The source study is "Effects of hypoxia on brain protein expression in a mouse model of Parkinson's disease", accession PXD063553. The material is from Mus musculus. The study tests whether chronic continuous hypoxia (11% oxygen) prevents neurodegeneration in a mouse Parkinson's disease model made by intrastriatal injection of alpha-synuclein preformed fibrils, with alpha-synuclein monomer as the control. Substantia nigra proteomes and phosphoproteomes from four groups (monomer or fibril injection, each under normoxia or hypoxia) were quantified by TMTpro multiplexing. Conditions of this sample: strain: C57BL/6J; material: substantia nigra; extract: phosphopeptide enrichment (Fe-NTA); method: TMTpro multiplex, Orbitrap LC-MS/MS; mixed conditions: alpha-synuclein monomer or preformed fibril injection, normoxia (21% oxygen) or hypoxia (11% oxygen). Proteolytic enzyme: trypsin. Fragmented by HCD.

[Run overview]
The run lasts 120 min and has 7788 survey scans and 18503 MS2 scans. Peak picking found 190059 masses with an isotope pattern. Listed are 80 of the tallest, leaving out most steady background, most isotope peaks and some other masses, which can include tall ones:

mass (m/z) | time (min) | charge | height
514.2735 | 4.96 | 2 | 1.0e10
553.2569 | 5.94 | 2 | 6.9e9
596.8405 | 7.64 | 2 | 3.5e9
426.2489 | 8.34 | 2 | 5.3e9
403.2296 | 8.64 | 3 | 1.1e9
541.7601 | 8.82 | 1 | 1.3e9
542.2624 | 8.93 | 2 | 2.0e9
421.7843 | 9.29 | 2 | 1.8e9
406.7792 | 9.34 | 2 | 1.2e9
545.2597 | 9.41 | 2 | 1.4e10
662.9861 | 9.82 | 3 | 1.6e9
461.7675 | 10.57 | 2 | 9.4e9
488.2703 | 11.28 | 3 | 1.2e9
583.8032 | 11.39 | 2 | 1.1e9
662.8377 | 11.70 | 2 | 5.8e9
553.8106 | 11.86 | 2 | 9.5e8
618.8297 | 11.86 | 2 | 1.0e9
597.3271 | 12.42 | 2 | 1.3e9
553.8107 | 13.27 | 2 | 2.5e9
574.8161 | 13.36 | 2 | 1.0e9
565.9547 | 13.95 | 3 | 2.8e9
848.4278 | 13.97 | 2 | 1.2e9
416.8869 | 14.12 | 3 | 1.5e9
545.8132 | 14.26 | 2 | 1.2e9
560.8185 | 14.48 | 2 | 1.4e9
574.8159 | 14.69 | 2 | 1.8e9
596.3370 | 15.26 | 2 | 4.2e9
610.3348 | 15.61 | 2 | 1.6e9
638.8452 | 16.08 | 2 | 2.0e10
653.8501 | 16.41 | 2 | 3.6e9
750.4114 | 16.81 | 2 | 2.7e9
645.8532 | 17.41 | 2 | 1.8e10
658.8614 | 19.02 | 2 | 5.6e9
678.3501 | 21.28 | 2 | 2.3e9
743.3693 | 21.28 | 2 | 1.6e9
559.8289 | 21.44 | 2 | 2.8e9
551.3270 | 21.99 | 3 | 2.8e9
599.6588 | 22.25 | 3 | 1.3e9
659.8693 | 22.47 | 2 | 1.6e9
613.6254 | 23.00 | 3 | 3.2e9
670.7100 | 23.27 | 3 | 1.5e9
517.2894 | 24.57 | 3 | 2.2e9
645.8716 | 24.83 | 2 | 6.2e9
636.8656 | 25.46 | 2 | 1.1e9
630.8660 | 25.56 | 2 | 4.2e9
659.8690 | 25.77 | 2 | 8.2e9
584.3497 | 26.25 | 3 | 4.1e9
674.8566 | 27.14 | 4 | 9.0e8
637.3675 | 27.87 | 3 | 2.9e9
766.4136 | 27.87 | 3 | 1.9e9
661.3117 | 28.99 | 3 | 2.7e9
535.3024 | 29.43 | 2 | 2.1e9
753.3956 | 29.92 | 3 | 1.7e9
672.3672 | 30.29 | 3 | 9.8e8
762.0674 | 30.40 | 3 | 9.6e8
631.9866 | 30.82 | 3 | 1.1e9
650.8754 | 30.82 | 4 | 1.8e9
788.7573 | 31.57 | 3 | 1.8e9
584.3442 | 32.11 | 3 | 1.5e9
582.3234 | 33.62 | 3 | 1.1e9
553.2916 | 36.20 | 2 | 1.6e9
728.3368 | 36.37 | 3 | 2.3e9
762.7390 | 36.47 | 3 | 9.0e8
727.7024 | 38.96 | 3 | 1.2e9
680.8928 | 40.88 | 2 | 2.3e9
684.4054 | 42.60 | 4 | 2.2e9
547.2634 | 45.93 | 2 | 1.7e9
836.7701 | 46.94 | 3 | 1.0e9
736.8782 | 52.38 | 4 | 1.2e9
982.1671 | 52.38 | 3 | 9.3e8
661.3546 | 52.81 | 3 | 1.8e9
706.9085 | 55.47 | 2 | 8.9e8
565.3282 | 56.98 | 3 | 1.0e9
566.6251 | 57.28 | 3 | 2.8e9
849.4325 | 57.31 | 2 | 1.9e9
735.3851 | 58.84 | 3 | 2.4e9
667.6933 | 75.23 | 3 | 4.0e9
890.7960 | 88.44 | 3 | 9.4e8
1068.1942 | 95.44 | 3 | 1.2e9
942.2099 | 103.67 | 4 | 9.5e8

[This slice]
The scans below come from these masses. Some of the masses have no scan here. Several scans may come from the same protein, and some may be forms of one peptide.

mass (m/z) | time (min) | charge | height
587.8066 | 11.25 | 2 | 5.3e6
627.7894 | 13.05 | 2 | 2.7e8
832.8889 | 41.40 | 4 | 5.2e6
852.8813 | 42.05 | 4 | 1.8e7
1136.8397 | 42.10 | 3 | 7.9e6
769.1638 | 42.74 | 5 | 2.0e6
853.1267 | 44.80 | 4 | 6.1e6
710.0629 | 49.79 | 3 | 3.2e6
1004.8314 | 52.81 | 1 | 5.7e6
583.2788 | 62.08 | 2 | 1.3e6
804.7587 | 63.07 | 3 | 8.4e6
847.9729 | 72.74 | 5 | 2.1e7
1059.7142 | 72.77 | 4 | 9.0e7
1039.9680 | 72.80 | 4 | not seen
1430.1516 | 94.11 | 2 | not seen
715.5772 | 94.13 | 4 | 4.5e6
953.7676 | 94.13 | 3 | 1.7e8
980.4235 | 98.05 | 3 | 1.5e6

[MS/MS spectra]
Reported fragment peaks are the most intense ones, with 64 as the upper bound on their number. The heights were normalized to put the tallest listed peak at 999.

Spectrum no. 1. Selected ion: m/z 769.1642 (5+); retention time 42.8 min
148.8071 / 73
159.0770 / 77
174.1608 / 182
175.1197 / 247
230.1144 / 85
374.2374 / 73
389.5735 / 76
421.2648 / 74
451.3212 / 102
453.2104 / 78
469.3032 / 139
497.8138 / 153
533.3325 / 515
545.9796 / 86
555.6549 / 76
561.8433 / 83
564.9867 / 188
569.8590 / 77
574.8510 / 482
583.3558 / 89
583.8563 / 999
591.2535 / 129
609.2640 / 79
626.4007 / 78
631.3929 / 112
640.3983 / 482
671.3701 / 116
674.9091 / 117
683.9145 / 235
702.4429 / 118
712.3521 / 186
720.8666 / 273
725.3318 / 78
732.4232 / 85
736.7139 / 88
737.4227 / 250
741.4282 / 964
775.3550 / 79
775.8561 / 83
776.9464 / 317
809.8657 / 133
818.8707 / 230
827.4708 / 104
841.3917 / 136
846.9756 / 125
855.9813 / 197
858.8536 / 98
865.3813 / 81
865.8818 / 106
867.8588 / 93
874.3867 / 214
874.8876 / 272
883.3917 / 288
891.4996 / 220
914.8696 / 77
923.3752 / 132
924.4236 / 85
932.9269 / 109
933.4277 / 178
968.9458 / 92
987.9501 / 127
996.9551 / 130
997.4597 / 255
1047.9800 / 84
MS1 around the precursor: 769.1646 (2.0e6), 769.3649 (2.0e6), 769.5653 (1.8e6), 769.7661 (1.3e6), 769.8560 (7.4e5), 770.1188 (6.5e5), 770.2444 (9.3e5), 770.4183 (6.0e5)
Peak labels: none made
Rank 1: no confident match

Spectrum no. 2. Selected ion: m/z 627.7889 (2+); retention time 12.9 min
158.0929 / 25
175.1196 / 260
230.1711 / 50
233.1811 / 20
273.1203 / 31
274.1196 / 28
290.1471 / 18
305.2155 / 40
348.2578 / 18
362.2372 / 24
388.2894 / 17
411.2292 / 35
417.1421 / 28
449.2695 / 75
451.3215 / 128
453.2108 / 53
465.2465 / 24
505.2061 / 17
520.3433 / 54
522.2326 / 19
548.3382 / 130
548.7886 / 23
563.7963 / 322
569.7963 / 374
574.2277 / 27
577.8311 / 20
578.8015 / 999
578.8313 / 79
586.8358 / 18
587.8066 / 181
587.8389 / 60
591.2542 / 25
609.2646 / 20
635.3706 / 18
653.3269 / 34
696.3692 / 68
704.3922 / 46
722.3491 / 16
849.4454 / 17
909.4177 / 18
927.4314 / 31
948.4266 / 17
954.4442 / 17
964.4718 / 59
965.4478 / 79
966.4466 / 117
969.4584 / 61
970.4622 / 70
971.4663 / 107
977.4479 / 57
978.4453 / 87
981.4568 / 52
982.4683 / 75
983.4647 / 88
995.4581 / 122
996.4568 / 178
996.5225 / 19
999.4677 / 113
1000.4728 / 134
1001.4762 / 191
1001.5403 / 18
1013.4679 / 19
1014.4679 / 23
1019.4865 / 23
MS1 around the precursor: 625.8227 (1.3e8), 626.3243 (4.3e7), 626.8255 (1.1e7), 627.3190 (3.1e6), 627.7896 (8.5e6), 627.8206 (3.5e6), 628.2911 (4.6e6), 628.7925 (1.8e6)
Peak labels:
ion	m/z
y1	175.1196
y2	290.1471
y3	453.2108
b1	362.2372
b2	449.2695
b3	548.3382
b4	635.3706
y1-NH3	158.0929
y2-NH3	273.1203
y4-H3PO4	522.2326
y5-H3PO4	609.2646
b5-H3PO4	704.3922
a3	520.3433
p-H3PO4(2+)	578.8015
cleaved tag	305.2155
Rank 1: (+304.21)-GSVSS(+79.97)YDR
Assignment confidence: secure, 98%
Runners-up: none close

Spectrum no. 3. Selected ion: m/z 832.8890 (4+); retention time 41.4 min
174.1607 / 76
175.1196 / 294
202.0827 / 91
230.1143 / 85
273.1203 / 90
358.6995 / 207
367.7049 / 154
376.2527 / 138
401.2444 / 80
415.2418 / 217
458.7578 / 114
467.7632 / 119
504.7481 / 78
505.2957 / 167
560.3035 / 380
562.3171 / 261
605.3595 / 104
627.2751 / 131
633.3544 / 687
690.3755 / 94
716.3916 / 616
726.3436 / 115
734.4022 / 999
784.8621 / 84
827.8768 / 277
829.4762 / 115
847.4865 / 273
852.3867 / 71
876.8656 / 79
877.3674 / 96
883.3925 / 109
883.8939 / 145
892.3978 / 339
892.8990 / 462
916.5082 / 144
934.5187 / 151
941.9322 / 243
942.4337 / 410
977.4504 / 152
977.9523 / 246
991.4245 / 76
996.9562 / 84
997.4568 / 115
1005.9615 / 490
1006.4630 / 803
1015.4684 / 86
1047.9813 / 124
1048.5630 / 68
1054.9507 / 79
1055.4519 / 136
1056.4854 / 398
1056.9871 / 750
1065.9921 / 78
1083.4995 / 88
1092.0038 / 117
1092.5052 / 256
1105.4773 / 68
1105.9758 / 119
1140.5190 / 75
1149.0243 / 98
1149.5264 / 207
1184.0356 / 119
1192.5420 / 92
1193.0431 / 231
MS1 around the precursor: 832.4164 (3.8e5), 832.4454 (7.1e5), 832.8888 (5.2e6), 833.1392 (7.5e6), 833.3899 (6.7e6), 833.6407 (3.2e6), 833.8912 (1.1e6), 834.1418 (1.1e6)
Peak labels:
ion	m/z
y1	175.1196
y5	627.2751
y6	726.3436
y16(2+)	876.8656
y20(2+)	1054.9507
y21(2+)	1105.4773
b1	376.2527
b2	505.2957
b3	562.3171
b4	633.3544
b5	734.4022
b6	847.4865
b7	934.5187
b8	1048.5630
y2-NH3	273.1203
y8-H3PO4	852.3867
y9-H3PO4(2+)	504.7481
y16-H3PO4(2+)	827.8768
y17-H3PO4(2+)	892.3978
y18-H3PO4(2+)	941.9322
y19-H3PO4(2+)	977.4504
y20-H3PO4(2+)	1005.9615
y21-H3PO4(2+)	1056.4854
y22-H3PO4(2+)	1092.0038
y23-H3PO4(2+)	1149.0243
y24-H3PO4(2+)	1192.5420
b5-H2O	716.3916
b6-H2O	829.4762
b7-H2O	916.5082
a4	605.3595
internal SN	202.0827
internal GAT	230.1143
y16(2+) iso1	877.3674
y17-H3PO4(2+) iso1	892.8990
y18-H3PO4(2+) iso1	942.4337
y19-H3PO4(2+) iso1	977.9523
y20-H3PO4(2+) iso1	1006.4630
y20(2+) iso1	1055.4519
y21-H3PO4(2+) iso1	1056.9871
y22-H3PO4(2+) iso1	1092.5052
y21(2+) iso1	1105.9758
y23-H3PO4(2+) iso1	1149.5264
y24-H3PO4(2+) iso1	1193.0431
Rank 1: (+304.21)-AEGATLSNATGAVESTSQAGDRGS(+79.97)VSSYDR
Assignment confidence: probable, 90%
Runners-up: none close

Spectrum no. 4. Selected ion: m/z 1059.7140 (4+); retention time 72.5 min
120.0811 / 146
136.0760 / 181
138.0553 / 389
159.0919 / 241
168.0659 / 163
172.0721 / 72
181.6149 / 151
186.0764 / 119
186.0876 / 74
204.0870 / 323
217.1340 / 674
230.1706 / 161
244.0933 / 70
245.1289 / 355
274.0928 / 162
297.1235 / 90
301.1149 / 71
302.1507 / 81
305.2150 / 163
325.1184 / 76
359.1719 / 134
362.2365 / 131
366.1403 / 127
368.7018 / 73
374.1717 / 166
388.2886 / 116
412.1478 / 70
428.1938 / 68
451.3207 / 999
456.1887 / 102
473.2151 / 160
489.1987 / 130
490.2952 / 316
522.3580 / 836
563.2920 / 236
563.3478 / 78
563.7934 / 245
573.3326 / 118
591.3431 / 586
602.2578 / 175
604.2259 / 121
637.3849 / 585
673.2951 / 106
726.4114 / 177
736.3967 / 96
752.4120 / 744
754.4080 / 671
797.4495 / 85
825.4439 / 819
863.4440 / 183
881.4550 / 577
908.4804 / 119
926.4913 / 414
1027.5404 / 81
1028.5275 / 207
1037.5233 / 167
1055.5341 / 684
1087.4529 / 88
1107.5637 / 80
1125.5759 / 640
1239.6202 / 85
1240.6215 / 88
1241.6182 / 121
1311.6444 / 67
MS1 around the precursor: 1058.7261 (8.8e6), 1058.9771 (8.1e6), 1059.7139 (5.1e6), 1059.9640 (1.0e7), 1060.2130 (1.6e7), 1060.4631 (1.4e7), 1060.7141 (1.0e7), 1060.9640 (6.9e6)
Peak labels:
ion	m/z
y1	451.3207
y2	522.3580
y3	637.3849
y4	752.4120
y5	881.4550
y6	1028.5275
y7	1125.5759
y7(2+)	563.2920
y8	1239.6202
b1	362.2365
b2	490.2952
b3	591.3431
b4	754.4080
b5	825.4439
b6	926.4913
b7	1055.5341
b8	1241.6182
y5-H2O	863.4440
y7-H2O	1107.5637
b3-H2O	573.3326
b4-H2O	736.3967
b6-H2O	908.4804
b7-H2O	1037.5233
a3	563.3478
a4	726.4114
a5	797.4495
a7	1027.5404
internal GN	172.0721
internal AN	186.0876
internal PF-CO	217.1340
internal NE	244.0933
internal PF	245.1289
internal GNE	301.1149
internal PFG	302.1507
internal NPF	359.1719
internal PFE	374.1717
internal PFGGN	473.2151
internal PFED	489.1987
internal PFGGNE	602.2578
internal PFEDD	604.2259
Imm-F	120.0811
Imm-Y	136.0760
Imm-W	159.0919
cleaved tag	305.2150
y7(2+) iso1	563.7934
y8 iso1	1240.6215
Rank 1: (+304.21)-GQTYATEWS(+79.97)DDESGNPFGGNEANGGANPFEDDAK(+304.21)
Assignment confidence: uncertain, 45%
Runners-up: (+304.21)-GQTYATEWSDDES(+79.97)GNPFGGNEANGGANPFEDDAK(+304.21), uncertain, 45%
The site of the modification is ambiguous.

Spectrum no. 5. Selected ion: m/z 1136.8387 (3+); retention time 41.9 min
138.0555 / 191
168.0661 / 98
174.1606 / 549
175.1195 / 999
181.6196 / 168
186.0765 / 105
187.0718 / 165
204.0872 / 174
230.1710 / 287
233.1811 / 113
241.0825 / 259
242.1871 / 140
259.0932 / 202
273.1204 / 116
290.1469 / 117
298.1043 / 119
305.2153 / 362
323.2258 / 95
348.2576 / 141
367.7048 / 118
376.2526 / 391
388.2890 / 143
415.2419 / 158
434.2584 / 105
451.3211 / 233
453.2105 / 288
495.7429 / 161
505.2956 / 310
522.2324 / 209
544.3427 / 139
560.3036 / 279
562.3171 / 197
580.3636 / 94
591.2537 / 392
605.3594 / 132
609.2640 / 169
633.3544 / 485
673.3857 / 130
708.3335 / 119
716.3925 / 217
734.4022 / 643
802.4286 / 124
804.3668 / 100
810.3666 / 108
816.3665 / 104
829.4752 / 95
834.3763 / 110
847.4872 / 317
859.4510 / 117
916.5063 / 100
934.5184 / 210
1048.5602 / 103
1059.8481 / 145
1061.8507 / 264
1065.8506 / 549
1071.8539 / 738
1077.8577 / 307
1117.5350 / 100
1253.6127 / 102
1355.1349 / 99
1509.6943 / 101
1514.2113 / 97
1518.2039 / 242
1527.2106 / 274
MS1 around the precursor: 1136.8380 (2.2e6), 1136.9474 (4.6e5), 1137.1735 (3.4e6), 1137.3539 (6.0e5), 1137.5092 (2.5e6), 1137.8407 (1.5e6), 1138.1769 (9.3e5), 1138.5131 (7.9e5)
Peak labels:
ion	m/z
y1	175.1195
y2	290.1469
y3	453.2105
b1	376.2526
b2	505.2956
b3	562.3171
b4	633.3544
b5	734.4022
b6	847.4872
b7	934.5184
b8	1048.5602
y2-NH3	273.1204
y4-H3PO4	522.2324
y5-H3PO4	609.2640
y6-H3PO4	708.3335
b5-H2O	716.3925
b6-H2O	829.4752
b7-H2O	916.5063
a1	348.2576
a4	605.3594
cleaved tag	305.2153
Rank 1: (+304.21)-AEGATLSNATGAVESTSQAGDRGS(+79.97)VSS(+79.97)YDR
Assignment confidence: outside chance, 25%
Runners-up: (+304.21)-AEGATLSNATGAVESTS(+79.97)QAGDRGSVSS(+79.97)YDR, outside chance, 20%; (+304.21)-AEGATLSNATGAVES(+79.97)TSQAGDRGSVSS(+79.97)YDR, outside chance, 20%; (+304.21)-AEGATLSNAT(+79.97)GAVESTSQAGDRGSVSS(+79.97)YDR, outside chance, 20%
The site of the modification is ambiguous.

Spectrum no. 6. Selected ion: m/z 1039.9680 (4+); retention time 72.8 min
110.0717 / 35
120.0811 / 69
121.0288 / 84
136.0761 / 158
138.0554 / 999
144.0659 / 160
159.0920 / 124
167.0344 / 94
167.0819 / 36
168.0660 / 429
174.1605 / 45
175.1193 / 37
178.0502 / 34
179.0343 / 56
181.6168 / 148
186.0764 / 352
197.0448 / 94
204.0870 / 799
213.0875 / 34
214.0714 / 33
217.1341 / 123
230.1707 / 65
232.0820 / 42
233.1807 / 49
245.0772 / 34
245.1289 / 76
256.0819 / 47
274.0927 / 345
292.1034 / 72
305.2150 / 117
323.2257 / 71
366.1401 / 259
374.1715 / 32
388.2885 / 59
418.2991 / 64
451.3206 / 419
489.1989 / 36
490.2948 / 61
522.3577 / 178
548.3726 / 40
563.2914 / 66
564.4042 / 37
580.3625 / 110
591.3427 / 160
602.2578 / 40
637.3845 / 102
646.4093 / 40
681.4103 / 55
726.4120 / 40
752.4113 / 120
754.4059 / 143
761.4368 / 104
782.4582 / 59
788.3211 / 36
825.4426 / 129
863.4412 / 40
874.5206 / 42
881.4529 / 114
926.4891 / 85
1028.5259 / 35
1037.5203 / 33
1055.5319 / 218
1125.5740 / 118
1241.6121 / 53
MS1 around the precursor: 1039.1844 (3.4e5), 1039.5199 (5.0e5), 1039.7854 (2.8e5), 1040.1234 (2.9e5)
Peak labels:
ion	m/z
y1	451.3206
y2	522.3577
y3	637.3845
y4	752.4113
y5	881.4529
y6	1028.5259
y7	1125.5740
y7(2+)	563.2914
b2	490.2948
b3	591.3427
b4	754.4059
b5	825.4426
b6	926.4891
b7	1055.5319
b8	1241.6121
y5-H2O	863.4412
b7-H2O	1037.5203
a4	726.4120
internal PFE	374.1715
internal PFED	489.1989
internal PFGGNE	602.2578
Imm-F	120.0811
Imm-Y	136.0761
Imm-W	159.0920
cleaved tag	305.2150
Rank 1: (+304.21)-GQTYATEWSDDESGNPFGGNEAN(+0.98)GGANPFEDDAK(+304.21)
Assignment confidence: uncertain, 55%
Runners-up: (+304.21)-GQTYATEWSDDESGN(+0.98)PFGGNEANGGANPFEDDAK(+304.21), outside chance, 10%; (+304.21)-GQTYATEWSDDESGNPFGGN(+0.98)EANGGANPFEDDAK(+304.21), outside chance, 10%; (+304.21)-GQTYATEWSDDESGNPFGGNEANGGAN(+0.98)PFEDDAK(+304.21), outside chance, 10%

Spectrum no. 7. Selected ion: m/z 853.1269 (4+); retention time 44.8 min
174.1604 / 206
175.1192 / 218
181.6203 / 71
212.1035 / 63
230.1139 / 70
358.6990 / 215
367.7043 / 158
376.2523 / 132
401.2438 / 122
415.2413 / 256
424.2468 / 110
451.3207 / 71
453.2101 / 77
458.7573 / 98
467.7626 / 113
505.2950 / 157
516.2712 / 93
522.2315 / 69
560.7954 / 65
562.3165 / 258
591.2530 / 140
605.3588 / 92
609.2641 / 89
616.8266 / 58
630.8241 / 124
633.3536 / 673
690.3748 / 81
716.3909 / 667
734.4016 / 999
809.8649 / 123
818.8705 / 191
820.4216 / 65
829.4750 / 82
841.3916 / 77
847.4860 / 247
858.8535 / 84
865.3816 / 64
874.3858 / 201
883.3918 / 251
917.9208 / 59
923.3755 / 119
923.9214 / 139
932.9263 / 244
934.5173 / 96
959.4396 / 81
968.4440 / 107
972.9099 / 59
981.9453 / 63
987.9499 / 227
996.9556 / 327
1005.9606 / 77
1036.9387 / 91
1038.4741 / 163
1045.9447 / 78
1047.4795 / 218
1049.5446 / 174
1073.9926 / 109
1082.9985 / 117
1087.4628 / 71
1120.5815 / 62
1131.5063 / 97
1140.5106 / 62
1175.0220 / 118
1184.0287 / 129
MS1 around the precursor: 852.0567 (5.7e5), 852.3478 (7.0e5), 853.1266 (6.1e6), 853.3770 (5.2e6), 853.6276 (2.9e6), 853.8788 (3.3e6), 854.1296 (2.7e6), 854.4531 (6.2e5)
Against scan 3, the neutral mass is about 80.95 Da heavier. Shared peaks include that scan's b1, b2, b3, b4, b5, b6, b7 and y1.
Peak labels:
ion	m/z
y1	175.1192
y3	453.2101
b1	376.2523
b2	505.2950
b3	562.3165
b4	633.3536
b5	734.4016
b6	847.4860
b7	934.5173
b8	1049.5446
b9	1120.5815
y4-H2O	522.2315
y5-H3PO4	609.2641
y20-H3PO4(2+)	1045.9447
b5-H2O	716.3909
b6-H2O	829.4750
a4	605.3588
internal GAT-H2O	212.1035
internal GAT	230.1139
Rank 1: (+304.21)-AEGATLSN(+0.98)ATGAVESTSQAGDRGS(+79.97)VS(+79.97)SYDR
Assignment confidence: probable, 90%
Runners-up: none close

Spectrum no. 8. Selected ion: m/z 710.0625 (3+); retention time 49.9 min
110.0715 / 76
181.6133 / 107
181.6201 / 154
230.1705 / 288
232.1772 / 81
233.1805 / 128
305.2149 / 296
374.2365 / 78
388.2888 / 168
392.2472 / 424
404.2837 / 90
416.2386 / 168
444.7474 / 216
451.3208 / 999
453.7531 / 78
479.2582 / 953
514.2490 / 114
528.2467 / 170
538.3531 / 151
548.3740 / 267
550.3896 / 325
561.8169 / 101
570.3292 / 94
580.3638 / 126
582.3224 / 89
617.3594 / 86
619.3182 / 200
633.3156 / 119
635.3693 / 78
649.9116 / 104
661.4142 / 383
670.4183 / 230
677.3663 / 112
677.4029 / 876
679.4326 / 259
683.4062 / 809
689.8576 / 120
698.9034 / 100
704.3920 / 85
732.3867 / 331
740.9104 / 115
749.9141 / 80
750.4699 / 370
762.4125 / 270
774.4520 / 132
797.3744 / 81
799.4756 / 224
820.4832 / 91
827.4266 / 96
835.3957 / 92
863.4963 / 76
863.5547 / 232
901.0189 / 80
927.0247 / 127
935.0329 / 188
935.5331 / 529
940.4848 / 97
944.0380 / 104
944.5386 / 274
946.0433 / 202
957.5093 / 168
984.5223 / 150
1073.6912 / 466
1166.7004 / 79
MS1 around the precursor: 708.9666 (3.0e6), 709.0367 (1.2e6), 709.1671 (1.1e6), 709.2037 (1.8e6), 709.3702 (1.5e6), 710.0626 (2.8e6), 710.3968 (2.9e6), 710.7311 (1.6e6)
Peak labels:
ion	m/z
y1	451.3208
y2	550.3896
y3	679.4326
y4	750.4699
y5	863.5547
y7	1073.6912
y9(2+)	698.9034
b1	392.2472
b3	617.3594
b4	732.3867
b5(2+)	444.7474
b6(2+)	528.2467
b8(2+)	633.3156
b9(2+)	689.8576
y9-H3PO4(2+)	649.9116
b6-H3PO4	957.5093
b6-H3PO4(2+)	479.2582
b11-H3PO4(2+)	740.9104
p-H3PO4(3+)	677.4029
p-NH3(3+)	704.3920
cleaved tag	305.2149
Rank 1: (+304.21)-SPQDRS(+79.97)PILAEVK(+304.21)
Assignment confidence: secure, 99%
Runners-up: none close

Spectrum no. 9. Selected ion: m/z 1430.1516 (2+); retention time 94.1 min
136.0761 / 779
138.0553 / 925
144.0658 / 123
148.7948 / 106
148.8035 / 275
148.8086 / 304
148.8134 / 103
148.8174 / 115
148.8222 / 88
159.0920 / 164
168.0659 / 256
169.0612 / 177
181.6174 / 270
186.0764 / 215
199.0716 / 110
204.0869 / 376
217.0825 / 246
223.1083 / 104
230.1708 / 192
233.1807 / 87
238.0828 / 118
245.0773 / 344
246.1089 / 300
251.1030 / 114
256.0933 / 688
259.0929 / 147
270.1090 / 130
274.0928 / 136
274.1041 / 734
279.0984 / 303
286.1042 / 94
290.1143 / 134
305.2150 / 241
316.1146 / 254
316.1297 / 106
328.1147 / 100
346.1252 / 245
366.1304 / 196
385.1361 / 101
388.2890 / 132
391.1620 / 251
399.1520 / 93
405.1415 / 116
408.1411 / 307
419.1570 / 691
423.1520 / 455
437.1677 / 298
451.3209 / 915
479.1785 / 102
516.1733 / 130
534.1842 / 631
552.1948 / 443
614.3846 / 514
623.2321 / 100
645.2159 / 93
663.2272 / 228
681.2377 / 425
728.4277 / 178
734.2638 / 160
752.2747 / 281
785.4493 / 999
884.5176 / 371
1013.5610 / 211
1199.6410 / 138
Peak labels:
ion	m/z
y1	451.3209
y2	614.3846
y3	728.4277
y4	785.4493
y5	884.5176
y6	1013.5610
y7	1199.6410
b3	274.1041
b4	437.1677
b5	552.1948
b6	681.2377
b7	752.2747
b2-H2O	169.0612
b3-H2O	256.0933
b4-H2O	419.1570
b5-H2O	534.1842
b6-H2O	663.2272
b7-H2O	734.2638
a3	246.1089
internal SE-H2O	199.0716
internal SE	217.0825
internal SY-CO	223.1083
internal DE	245.0773
internal SY	251.1030
internal EE	259.0929
internal YD	279.0984
internal DEA	316.1146
internal WE	316.1297
internal SEE-H2O	328.1147
internal SEE	346.1252
internal SYD	366.1304
internal YDE	408.1411
internal GSYD	423.1520
internal YDEA	479.1785
Imm-Y	136.0761
Imm-W	159.0920
cleaved tag	305.2150
Rank 1: (+42.01)-SGSYDEASEEITDSFWEVGNYK(+304.21)
Assignment confidence: secure, 99%
Runners-up: none close

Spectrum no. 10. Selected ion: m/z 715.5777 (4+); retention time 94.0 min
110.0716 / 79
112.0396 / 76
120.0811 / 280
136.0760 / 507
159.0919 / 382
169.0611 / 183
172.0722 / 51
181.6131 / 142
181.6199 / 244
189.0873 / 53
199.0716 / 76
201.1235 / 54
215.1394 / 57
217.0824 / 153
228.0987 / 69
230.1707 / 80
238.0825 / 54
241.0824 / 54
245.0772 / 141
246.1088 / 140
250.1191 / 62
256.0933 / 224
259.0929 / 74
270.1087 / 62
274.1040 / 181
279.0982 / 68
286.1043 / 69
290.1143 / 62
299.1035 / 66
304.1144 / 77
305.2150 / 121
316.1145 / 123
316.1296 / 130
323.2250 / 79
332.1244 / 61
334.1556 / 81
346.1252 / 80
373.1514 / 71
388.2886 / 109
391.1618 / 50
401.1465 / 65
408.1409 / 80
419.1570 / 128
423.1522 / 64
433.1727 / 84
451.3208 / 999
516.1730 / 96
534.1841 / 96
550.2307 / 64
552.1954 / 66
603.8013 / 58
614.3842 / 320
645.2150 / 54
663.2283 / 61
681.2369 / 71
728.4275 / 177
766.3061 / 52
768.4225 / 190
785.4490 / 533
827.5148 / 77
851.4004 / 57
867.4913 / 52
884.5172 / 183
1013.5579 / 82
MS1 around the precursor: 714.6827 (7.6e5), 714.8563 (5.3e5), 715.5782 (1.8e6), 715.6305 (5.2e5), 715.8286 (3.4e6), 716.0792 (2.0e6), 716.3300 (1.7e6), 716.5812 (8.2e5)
The same neutral mass as scan 9, in a different charge state and at about the same time. The peaks in common include that scan's b5, b6, y1, y2, y3, y4, y5 and y6.
Peak labels:
ion	m/z
y1	451.3208
y2	614.3842
y3	728.4275
y4	785.4490
y5	884.5172
y6	1013.5579
b3	274.1040
b5	552.1954
b6	681.2369
y4-NH3	768.4225
y5-NH3	867.4913
b2-H2O	169.0611
b3-H2O	256.0933
b4-H2O	419.1570
b5-H2O	534.1841
b6-H2O	663.2283
a3	246.1088
internal GN	172.0722
internal SE-CO	189.0873
internal SE-H2O	199.0716
internal IT	215.1394
internal SE	217.0824
internal EE-H2O	241.0824
internal DE	245.0772
internal EE	259.0929
internal YD	279.0982
internal TDS-H2O	286.1043
internal TDS	304.1144
internal DEA	316.1145
internal WE	316.1296
internal FW	334.1556
internal SEE	346.1252
internal YDE	408.1409
internal GSYD	423.1522
internal SFWE	550.2307
Imm-F	120.0811
Imm-Y	136.0760
Imm-W	159.0919
cleaved tag	305.2150
Rank 1: (+42.01)-SGSYDEASEEITDSFWEVGNYK(+304.21)
Assignment confidence: probable, 90%
Runners-up: none close

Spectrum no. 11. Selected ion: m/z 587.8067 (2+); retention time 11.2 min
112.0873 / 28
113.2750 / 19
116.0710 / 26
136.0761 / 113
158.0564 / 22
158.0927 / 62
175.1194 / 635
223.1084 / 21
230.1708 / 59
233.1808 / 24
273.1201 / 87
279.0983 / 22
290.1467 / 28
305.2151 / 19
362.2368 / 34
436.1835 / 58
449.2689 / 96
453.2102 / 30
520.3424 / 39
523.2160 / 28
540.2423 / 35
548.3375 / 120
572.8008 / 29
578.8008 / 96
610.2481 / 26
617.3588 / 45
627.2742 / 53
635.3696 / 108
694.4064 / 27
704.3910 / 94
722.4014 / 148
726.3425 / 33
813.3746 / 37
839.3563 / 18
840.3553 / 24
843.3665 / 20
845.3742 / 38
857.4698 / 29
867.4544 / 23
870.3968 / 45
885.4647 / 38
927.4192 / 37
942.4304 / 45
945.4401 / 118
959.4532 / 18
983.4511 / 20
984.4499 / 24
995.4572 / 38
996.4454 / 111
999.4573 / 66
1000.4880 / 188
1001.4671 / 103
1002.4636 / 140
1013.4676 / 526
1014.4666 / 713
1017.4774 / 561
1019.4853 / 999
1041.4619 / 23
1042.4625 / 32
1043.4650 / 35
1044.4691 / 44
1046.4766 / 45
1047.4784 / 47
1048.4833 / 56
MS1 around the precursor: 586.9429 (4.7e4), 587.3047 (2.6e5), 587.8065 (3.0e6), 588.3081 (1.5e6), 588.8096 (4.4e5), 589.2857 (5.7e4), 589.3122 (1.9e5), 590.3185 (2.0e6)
Against scan 2, the neutral mass is about 79.96 Da lighter. Recurring here: scan 2's b1, b2, b3, b4, y1, y2 and y3.
Peak labels:
ion	m/z
y1	175.1194
y2	290.1467
y3	453.2102
y4	540.2423
y5	627.2742
y6	726.3425
y7	813.3746
b1	362.2368
b2	449.2689
b3	548.3375
b4	635.3696
b5	722.4014
b6	885.4647
b7	1000.4880
y1-NH3	158.0927
y2-NH3	273.1201
y3-NH3	436.1835
y4-NH3	523.2160
y5-NH3	610.2481
b4-H2O	617.3588
b5-H2O	704.3910
b6-H2O	867.4544
a3	520.3424
a5	694.4064
a6	857.4698
p-H2O(2+)	578.8008
Imm-R-NH3	112.0873
Imm-Y	136.0761
cleaved tag	305.2151
Rank 1: (+304.21)-GSVSSYDR
Assignment confidence: secure, 99%
Runners-up: none close

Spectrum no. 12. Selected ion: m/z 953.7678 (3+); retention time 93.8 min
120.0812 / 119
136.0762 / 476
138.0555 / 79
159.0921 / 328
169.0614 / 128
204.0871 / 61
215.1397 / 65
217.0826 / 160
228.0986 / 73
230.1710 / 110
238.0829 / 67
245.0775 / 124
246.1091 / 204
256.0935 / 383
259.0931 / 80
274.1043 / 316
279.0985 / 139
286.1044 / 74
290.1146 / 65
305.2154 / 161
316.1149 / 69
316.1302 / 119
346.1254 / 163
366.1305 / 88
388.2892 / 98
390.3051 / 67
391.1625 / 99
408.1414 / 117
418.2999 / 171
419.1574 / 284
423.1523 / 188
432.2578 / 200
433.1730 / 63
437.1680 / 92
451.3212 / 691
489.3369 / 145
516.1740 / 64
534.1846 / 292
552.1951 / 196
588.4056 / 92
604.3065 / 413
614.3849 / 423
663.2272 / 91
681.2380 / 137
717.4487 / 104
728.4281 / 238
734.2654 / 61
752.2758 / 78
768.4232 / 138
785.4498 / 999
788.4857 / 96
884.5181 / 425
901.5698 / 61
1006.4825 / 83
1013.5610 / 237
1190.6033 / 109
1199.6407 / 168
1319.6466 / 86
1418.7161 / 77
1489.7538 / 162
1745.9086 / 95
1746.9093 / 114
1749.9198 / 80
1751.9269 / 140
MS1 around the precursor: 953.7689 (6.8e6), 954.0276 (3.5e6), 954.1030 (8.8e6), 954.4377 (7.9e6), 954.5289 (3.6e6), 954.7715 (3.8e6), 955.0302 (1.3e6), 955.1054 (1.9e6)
The same neutral mass as scan 10, at another charge and at about the same time. Recurring here: scan 10's b5, b6, y1, y2, y3, y4, y5 and y6.
Peak labels:
ion	m/z
y1	451.3212
y2	614.3849
y3	728.4281
y4	785.4498
y5	884.5181
y6	1013.5610
y7	1199.6407
b3	274.1043
b4	437.1680
b5	552.1951
b6	681.2380
b7	752.2758
y4-NH3	768.4232
b2-H2O	169.0614
b3-H2O	256.0935
b4-H2O	419.1574
b5-H2O	534.1846
b6-H2O	663.2272
b7-H2O	734.2654
a3	246.1091
internal IT	215.1397
internal SE	217.0826
internal DE	245.0775
internal EE	259.0931
internal YD	279.0985
internal DEA	316.1149
internal WE	316.1302
internal SEE	346.1254
internal SYD	366.1305
internal YDE	408.1414
internal GSYD	423.1523
Imm-F	120.0812
Imm-Y	136.0762
Imm-W	159.0921
cleaved tag	305.2154
Rank 1: (+42.01)-SGSYDEASEEITDSFWEVGNYK(+304.21)
Assignment confidence: secure, 99%
Runners-up: none close

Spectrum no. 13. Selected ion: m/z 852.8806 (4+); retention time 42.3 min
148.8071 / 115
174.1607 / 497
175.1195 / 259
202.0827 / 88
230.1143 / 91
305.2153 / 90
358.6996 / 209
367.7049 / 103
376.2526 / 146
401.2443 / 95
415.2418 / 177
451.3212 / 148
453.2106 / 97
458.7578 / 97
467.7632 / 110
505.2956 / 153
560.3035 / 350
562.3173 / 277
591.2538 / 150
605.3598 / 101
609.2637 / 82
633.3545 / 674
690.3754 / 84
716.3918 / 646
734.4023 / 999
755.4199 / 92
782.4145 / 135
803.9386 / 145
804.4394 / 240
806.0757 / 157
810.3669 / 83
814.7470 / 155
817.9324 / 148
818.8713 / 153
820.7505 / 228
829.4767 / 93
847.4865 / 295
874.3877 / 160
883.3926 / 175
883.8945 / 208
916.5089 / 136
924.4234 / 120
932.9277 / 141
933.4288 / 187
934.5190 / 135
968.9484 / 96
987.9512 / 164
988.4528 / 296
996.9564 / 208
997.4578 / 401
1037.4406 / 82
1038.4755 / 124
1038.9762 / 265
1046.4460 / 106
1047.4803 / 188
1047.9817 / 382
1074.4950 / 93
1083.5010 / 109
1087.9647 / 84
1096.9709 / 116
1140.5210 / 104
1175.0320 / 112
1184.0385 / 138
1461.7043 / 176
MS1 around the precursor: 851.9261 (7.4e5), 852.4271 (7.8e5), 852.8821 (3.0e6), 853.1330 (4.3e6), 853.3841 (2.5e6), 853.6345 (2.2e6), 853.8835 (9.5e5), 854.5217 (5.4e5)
Peak labels:
ion	m/z
y1	175.1195
y3	453.2106
b1	376.2526
b2	505.2956
b3	562.3173
b4	633.3545
b5	734.4023
b6	847.4865
b7	934.5190
y5-H3PO4	609.2637
b5-H2O	716.3918
b6-H2O	829.4767
b7-H2O	916.5089
a4	605.3598
internal GAT	230.1143
cleaved tag	305.2153
Rank 1: (+304.21)-AEGATLSNATGAVESTSQAGDRGS(+79.97)VSS(+79.97)YDR
Assignment confidence: outside chance, 10%
Runners-up: (+304.21)-AEGATLSNATGAVESTSQAGDRGS(+79.97)VS(+79.97)SYDR, outside chance, 10%; (+304.21)-AEGATLSNATGAVES(+79.97)TSQAGDRGSVSS(+79.97)YDR, outside chance, 5%; (+304.21)-AEGATLSNATGAVES(+79.97)TSQAGDRGSVS(+79.97)SYDR, outside chance, 5%
The site of the modification is ambiguous.

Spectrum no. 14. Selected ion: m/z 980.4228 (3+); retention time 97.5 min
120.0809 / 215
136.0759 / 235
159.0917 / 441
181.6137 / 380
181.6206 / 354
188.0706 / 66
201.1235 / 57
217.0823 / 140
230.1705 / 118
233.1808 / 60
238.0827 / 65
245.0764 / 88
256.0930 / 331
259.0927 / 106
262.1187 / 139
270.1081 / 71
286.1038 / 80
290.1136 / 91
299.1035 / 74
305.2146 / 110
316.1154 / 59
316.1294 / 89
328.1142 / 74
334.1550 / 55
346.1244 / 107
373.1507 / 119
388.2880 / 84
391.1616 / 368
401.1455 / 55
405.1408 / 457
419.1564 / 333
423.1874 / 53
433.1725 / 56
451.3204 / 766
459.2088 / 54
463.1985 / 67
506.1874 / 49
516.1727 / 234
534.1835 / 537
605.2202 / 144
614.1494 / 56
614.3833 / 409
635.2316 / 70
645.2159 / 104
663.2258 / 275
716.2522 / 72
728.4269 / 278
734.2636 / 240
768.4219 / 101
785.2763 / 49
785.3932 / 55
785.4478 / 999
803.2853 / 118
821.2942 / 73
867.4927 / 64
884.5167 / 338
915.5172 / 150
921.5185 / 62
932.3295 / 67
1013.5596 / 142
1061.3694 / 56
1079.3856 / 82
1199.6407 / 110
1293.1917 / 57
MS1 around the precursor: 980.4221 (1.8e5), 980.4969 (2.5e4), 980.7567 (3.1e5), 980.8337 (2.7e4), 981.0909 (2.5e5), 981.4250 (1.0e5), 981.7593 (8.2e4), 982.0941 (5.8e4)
Compared with scan 9, the neutral mass is about 79.96 Da heavier. The peaks in common include scan 9's y1, y2, y3, y4, y5, y6 and y7.
Peak labels:
ion	m/z
y1	451.3204
y2	614.3833
y3	728.4269
y4	785.4478
y5	884.5167
y6	1013.5596
y7	1199.6407
y4-NH3	768.4219
y5-NH3	867.4927
b3-H3PO4	256.0930
b4-H3PO4	419.1564
b5-H3PO4	534.1835
b5-H2O	614.1494
b6-H3PO4	663.2258
b7-H3PO4	734.2636
b8-H3PO4	821.2942
b10-H3PO4	1079.3856
internal SE	217.0823
internal DE	245.0764
internal EE	259.0927
internal DEA	316.1154
internal WE	316.1294
internal SEE-H2O	328.1142
internal FW	334.1550
internal SEE	346.1244
internal SEEI	459.2088
internal FWE	463.1985
Imm-F	120.0809
Imm-Y	136.0759
Imm-W	159.0917
cleaved tag	305.2146
Rank 1: (+42.01)-SGS(+79.97)YDEASEEITDSFWEVGNYK(+304.21)
Assignment confidence: favoured, 65%
Runners-up: (+42.01)-S(+79.97)GSYDEASEEITDSFWEVGNYK(+304.21), outside chance, 35%
The site of the modification is ambiguous.

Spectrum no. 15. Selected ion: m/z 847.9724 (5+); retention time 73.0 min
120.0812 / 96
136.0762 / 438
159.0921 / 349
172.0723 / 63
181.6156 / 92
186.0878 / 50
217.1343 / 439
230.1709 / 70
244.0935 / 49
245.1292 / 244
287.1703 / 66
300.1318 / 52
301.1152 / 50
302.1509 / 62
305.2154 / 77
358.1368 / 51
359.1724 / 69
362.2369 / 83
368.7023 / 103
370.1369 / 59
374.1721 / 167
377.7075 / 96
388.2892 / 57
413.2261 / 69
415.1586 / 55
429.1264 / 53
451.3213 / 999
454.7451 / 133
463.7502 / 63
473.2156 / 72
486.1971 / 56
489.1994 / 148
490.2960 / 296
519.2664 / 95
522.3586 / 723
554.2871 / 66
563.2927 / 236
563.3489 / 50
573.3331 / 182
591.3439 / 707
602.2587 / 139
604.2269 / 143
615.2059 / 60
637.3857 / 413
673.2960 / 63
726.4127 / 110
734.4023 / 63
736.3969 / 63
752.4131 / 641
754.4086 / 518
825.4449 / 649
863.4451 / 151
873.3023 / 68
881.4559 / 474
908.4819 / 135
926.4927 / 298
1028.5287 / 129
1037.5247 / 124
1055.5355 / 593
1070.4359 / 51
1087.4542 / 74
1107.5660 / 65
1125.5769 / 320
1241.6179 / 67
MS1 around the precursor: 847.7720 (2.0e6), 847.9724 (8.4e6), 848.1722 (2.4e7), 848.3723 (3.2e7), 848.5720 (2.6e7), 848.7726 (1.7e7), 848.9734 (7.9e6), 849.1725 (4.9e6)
Peak labels:
ion	m/z
y1	451.3213
y2	522.3586
y3	637.3857
y4	752.4131
y5	881.4559
y6	1028.5287
y7	1125.5769
y7(2+)	563.2927
b1	362.2369
b2	490.2960
b3	591.3439
b4	754.4086
b5	825.4449
b6	926.4927
b7	1055.5355
b8	1241.6179
y4-H2O	734.4023
y5-H2O	863.4451
y7-H2O	1107.5660
y7-H2O(2+)	554.2871
b3-H2O	573.3331
b4-H2O	736.3969
b6-H2O	908.4819
b7-H2O	1037.5247
a3	563.3489
a4	726.4127
internal GN	172.0723
internal AN	186.0878
internal PF-CO	217.1343
internal NE	244.0935
internal PF	245.1292
internal ANGG	300.1318
internal GNE	301.1152
internal PFG	302.1509
internal GGNE	358.1368
internal NPF	359.1724
internal PFE	374.1721
internal PFGGN	473.2156
internal PFED	489.1994
internal PFGGNE	602.2587
internal PFEDD	604.2269
Imm-F	120.0812
Imm-Y	136.0762
Imm-W	159.0921
cleaved tag	305.2154
Rank 1: (+304.21)-GQTYATEWS(+79.97)DDESGNPFGGNEANGGANPFEDDAK(+304.21)
Assignment confidence: uncertain, 55%
Runners-up: (+304.21)-GQTYATEWSDDES(+79.97)GNPFGGNEANGGANPFEDDAK(+304.21), outside chance, 35%
The site of the modification is ambiguous.

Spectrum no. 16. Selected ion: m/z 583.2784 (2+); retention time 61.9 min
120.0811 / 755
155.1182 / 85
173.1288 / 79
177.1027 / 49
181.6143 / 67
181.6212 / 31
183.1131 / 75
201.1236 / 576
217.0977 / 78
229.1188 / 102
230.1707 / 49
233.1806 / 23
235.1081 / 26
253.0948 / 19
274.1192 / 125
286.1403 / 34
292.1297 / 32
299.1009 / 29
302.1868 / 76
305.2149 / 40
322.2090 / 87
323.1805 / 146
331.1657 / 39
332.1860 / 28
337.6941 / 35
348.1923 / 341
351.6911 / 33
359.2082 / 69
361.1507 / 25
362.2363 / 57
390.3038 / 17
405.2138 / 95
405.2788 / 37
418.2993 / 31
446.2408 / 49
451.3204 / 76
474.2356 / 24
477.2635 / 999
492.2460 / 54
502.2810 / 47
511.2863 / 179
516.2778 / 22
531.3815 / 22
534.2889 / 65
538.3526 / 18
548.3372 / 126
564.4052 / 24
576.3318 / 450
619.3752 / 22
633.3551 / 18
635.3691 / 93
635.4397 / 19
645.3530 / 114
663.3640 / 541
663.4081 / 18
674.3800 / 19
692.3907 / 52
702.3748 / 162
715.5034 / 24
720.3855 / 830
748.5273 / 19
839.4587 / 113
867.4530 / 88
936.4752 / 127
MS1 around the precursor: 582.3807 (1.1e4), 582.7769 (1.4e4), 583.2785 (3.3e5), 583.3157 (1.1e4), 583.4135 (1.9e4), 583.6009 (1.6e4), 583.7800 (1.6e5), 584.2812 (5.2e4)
Peak labels:
ion	m/z
y2	299.1009
b1	362.2363
b2	477.2635
b3	576.3318
b4	663.3640
b5	720.3855
b6	867.4530
y2-H3PO4	201.1236
y3-H3PO4	348.1923
y4-H3PO4	405.2138
y5-H3PO4	492.2460
b4-H2O	645.3530
b5-H2O	702.3748
b7-H3PO4	936.4752
a3	548.3372
a4	635.3691
a5	692.3907
a6	839.4587
p-H3PO4(2+)	534.2889
internal SGF-H2O	274.1192
internal SGF	292.1297
Imm-F	120.0811
cleaved tag	305.2149
Rank 1: (+304.21)-GDVSGFS(+79.97)L
Assignment confidence: secure, 99%
Runners-up: none close

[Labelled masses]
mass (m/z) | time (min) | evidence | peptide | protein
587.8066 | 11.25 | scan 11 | (+304.21)-GSVSSYDR | Pacsin1
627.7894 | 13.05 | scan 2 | (+304.21)-GSVSS(+79.97)YDR | Pacsin1
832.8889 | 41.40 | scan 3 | (+304.21)-AEGATLSNATGAVESTSQAGDRGS(+79.97)VSSYDR | Pacsin1
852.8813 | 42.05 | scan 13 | (+304.21)-AEGATLSNATGAVESTSQAGDRGS(+79.97)VSS(+79.97)YDR (only a guess) | Pacsin1, if the peptide is right
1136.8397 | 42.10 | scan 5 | (+304.21)-AEGATLSNATGAVESTSQAGDRGS(+79.97)VSS(+79.97)YDR (only a guess) | Pacsin1, if the peptide is right
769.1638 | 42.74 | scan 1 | not assigned | -
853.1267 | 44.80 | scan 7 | (+304.21)-AEGATLSN(+0.98)ATGAVESTSQAGDRGS(+79.97)VS(+79.97)SYDR | Pacsin1
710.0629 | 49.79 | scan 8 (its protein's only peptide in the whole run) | (+304.21)-SPQDRS(+79.97)PILAEVK(+304.21) | Kcnh1 (rests on one peptide)
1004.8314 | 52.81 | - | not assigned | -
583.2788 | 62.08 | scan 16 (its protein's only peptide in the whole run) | (+304.21)-GDVSGFS(+79.97)L | Pard6a (rests on one peptide)
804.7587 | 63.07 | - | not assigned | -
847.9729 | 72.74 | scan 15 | (+304.21)-GQTYATEWS(+79.97)DDESGNPFGGNEANGGANPFEDDAK(+304.21) (site uncertain) | Pacsin1
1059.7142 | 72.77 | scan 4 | (+304.21)-GQTYATEWS(+79.97)DDESGNPFGGNEANGGANPFEDDAK(+304.21) (site uncertain) | Pacsin1
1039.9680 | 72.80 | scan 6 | (+304.21)-GQTYATEWSDDESGNPFGGNEAN(+0.98)GGANPFEDDAK(+304.21) (uncertain) | Pacsin1
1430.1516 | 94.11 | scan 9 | (+42.01)-SGSYDEASEEITDSFWEVGNYK(+304.21) | Pacsin1
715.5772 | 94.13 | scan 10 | (+42.01)-SGSYDEASEEITDSFWEVGNYK(+304.21) | Pacsin1
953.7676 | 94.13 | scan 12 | (+42.01)-SGSYDEASEEITDSFWEVGNYK(+304.21) | Pacsin1
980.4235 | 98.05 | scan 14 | (+42.01)-SGS(+79.97)YDEASEEITDSFWEVGNYK(+304.21) (site uncertain) | Pacsin1

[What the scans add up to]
- Scans 2, 3, 4, 6, 7, 9, 10, 11, 12, 14 and 15: 4 peptides of Protein kinase C and casein kinase substrate in neurons protein 1 (Pacsin1, Q61644). These scans cover residues 2-23 and 320-383 of its 441 residues. Scans 5 and 13 may belong here too.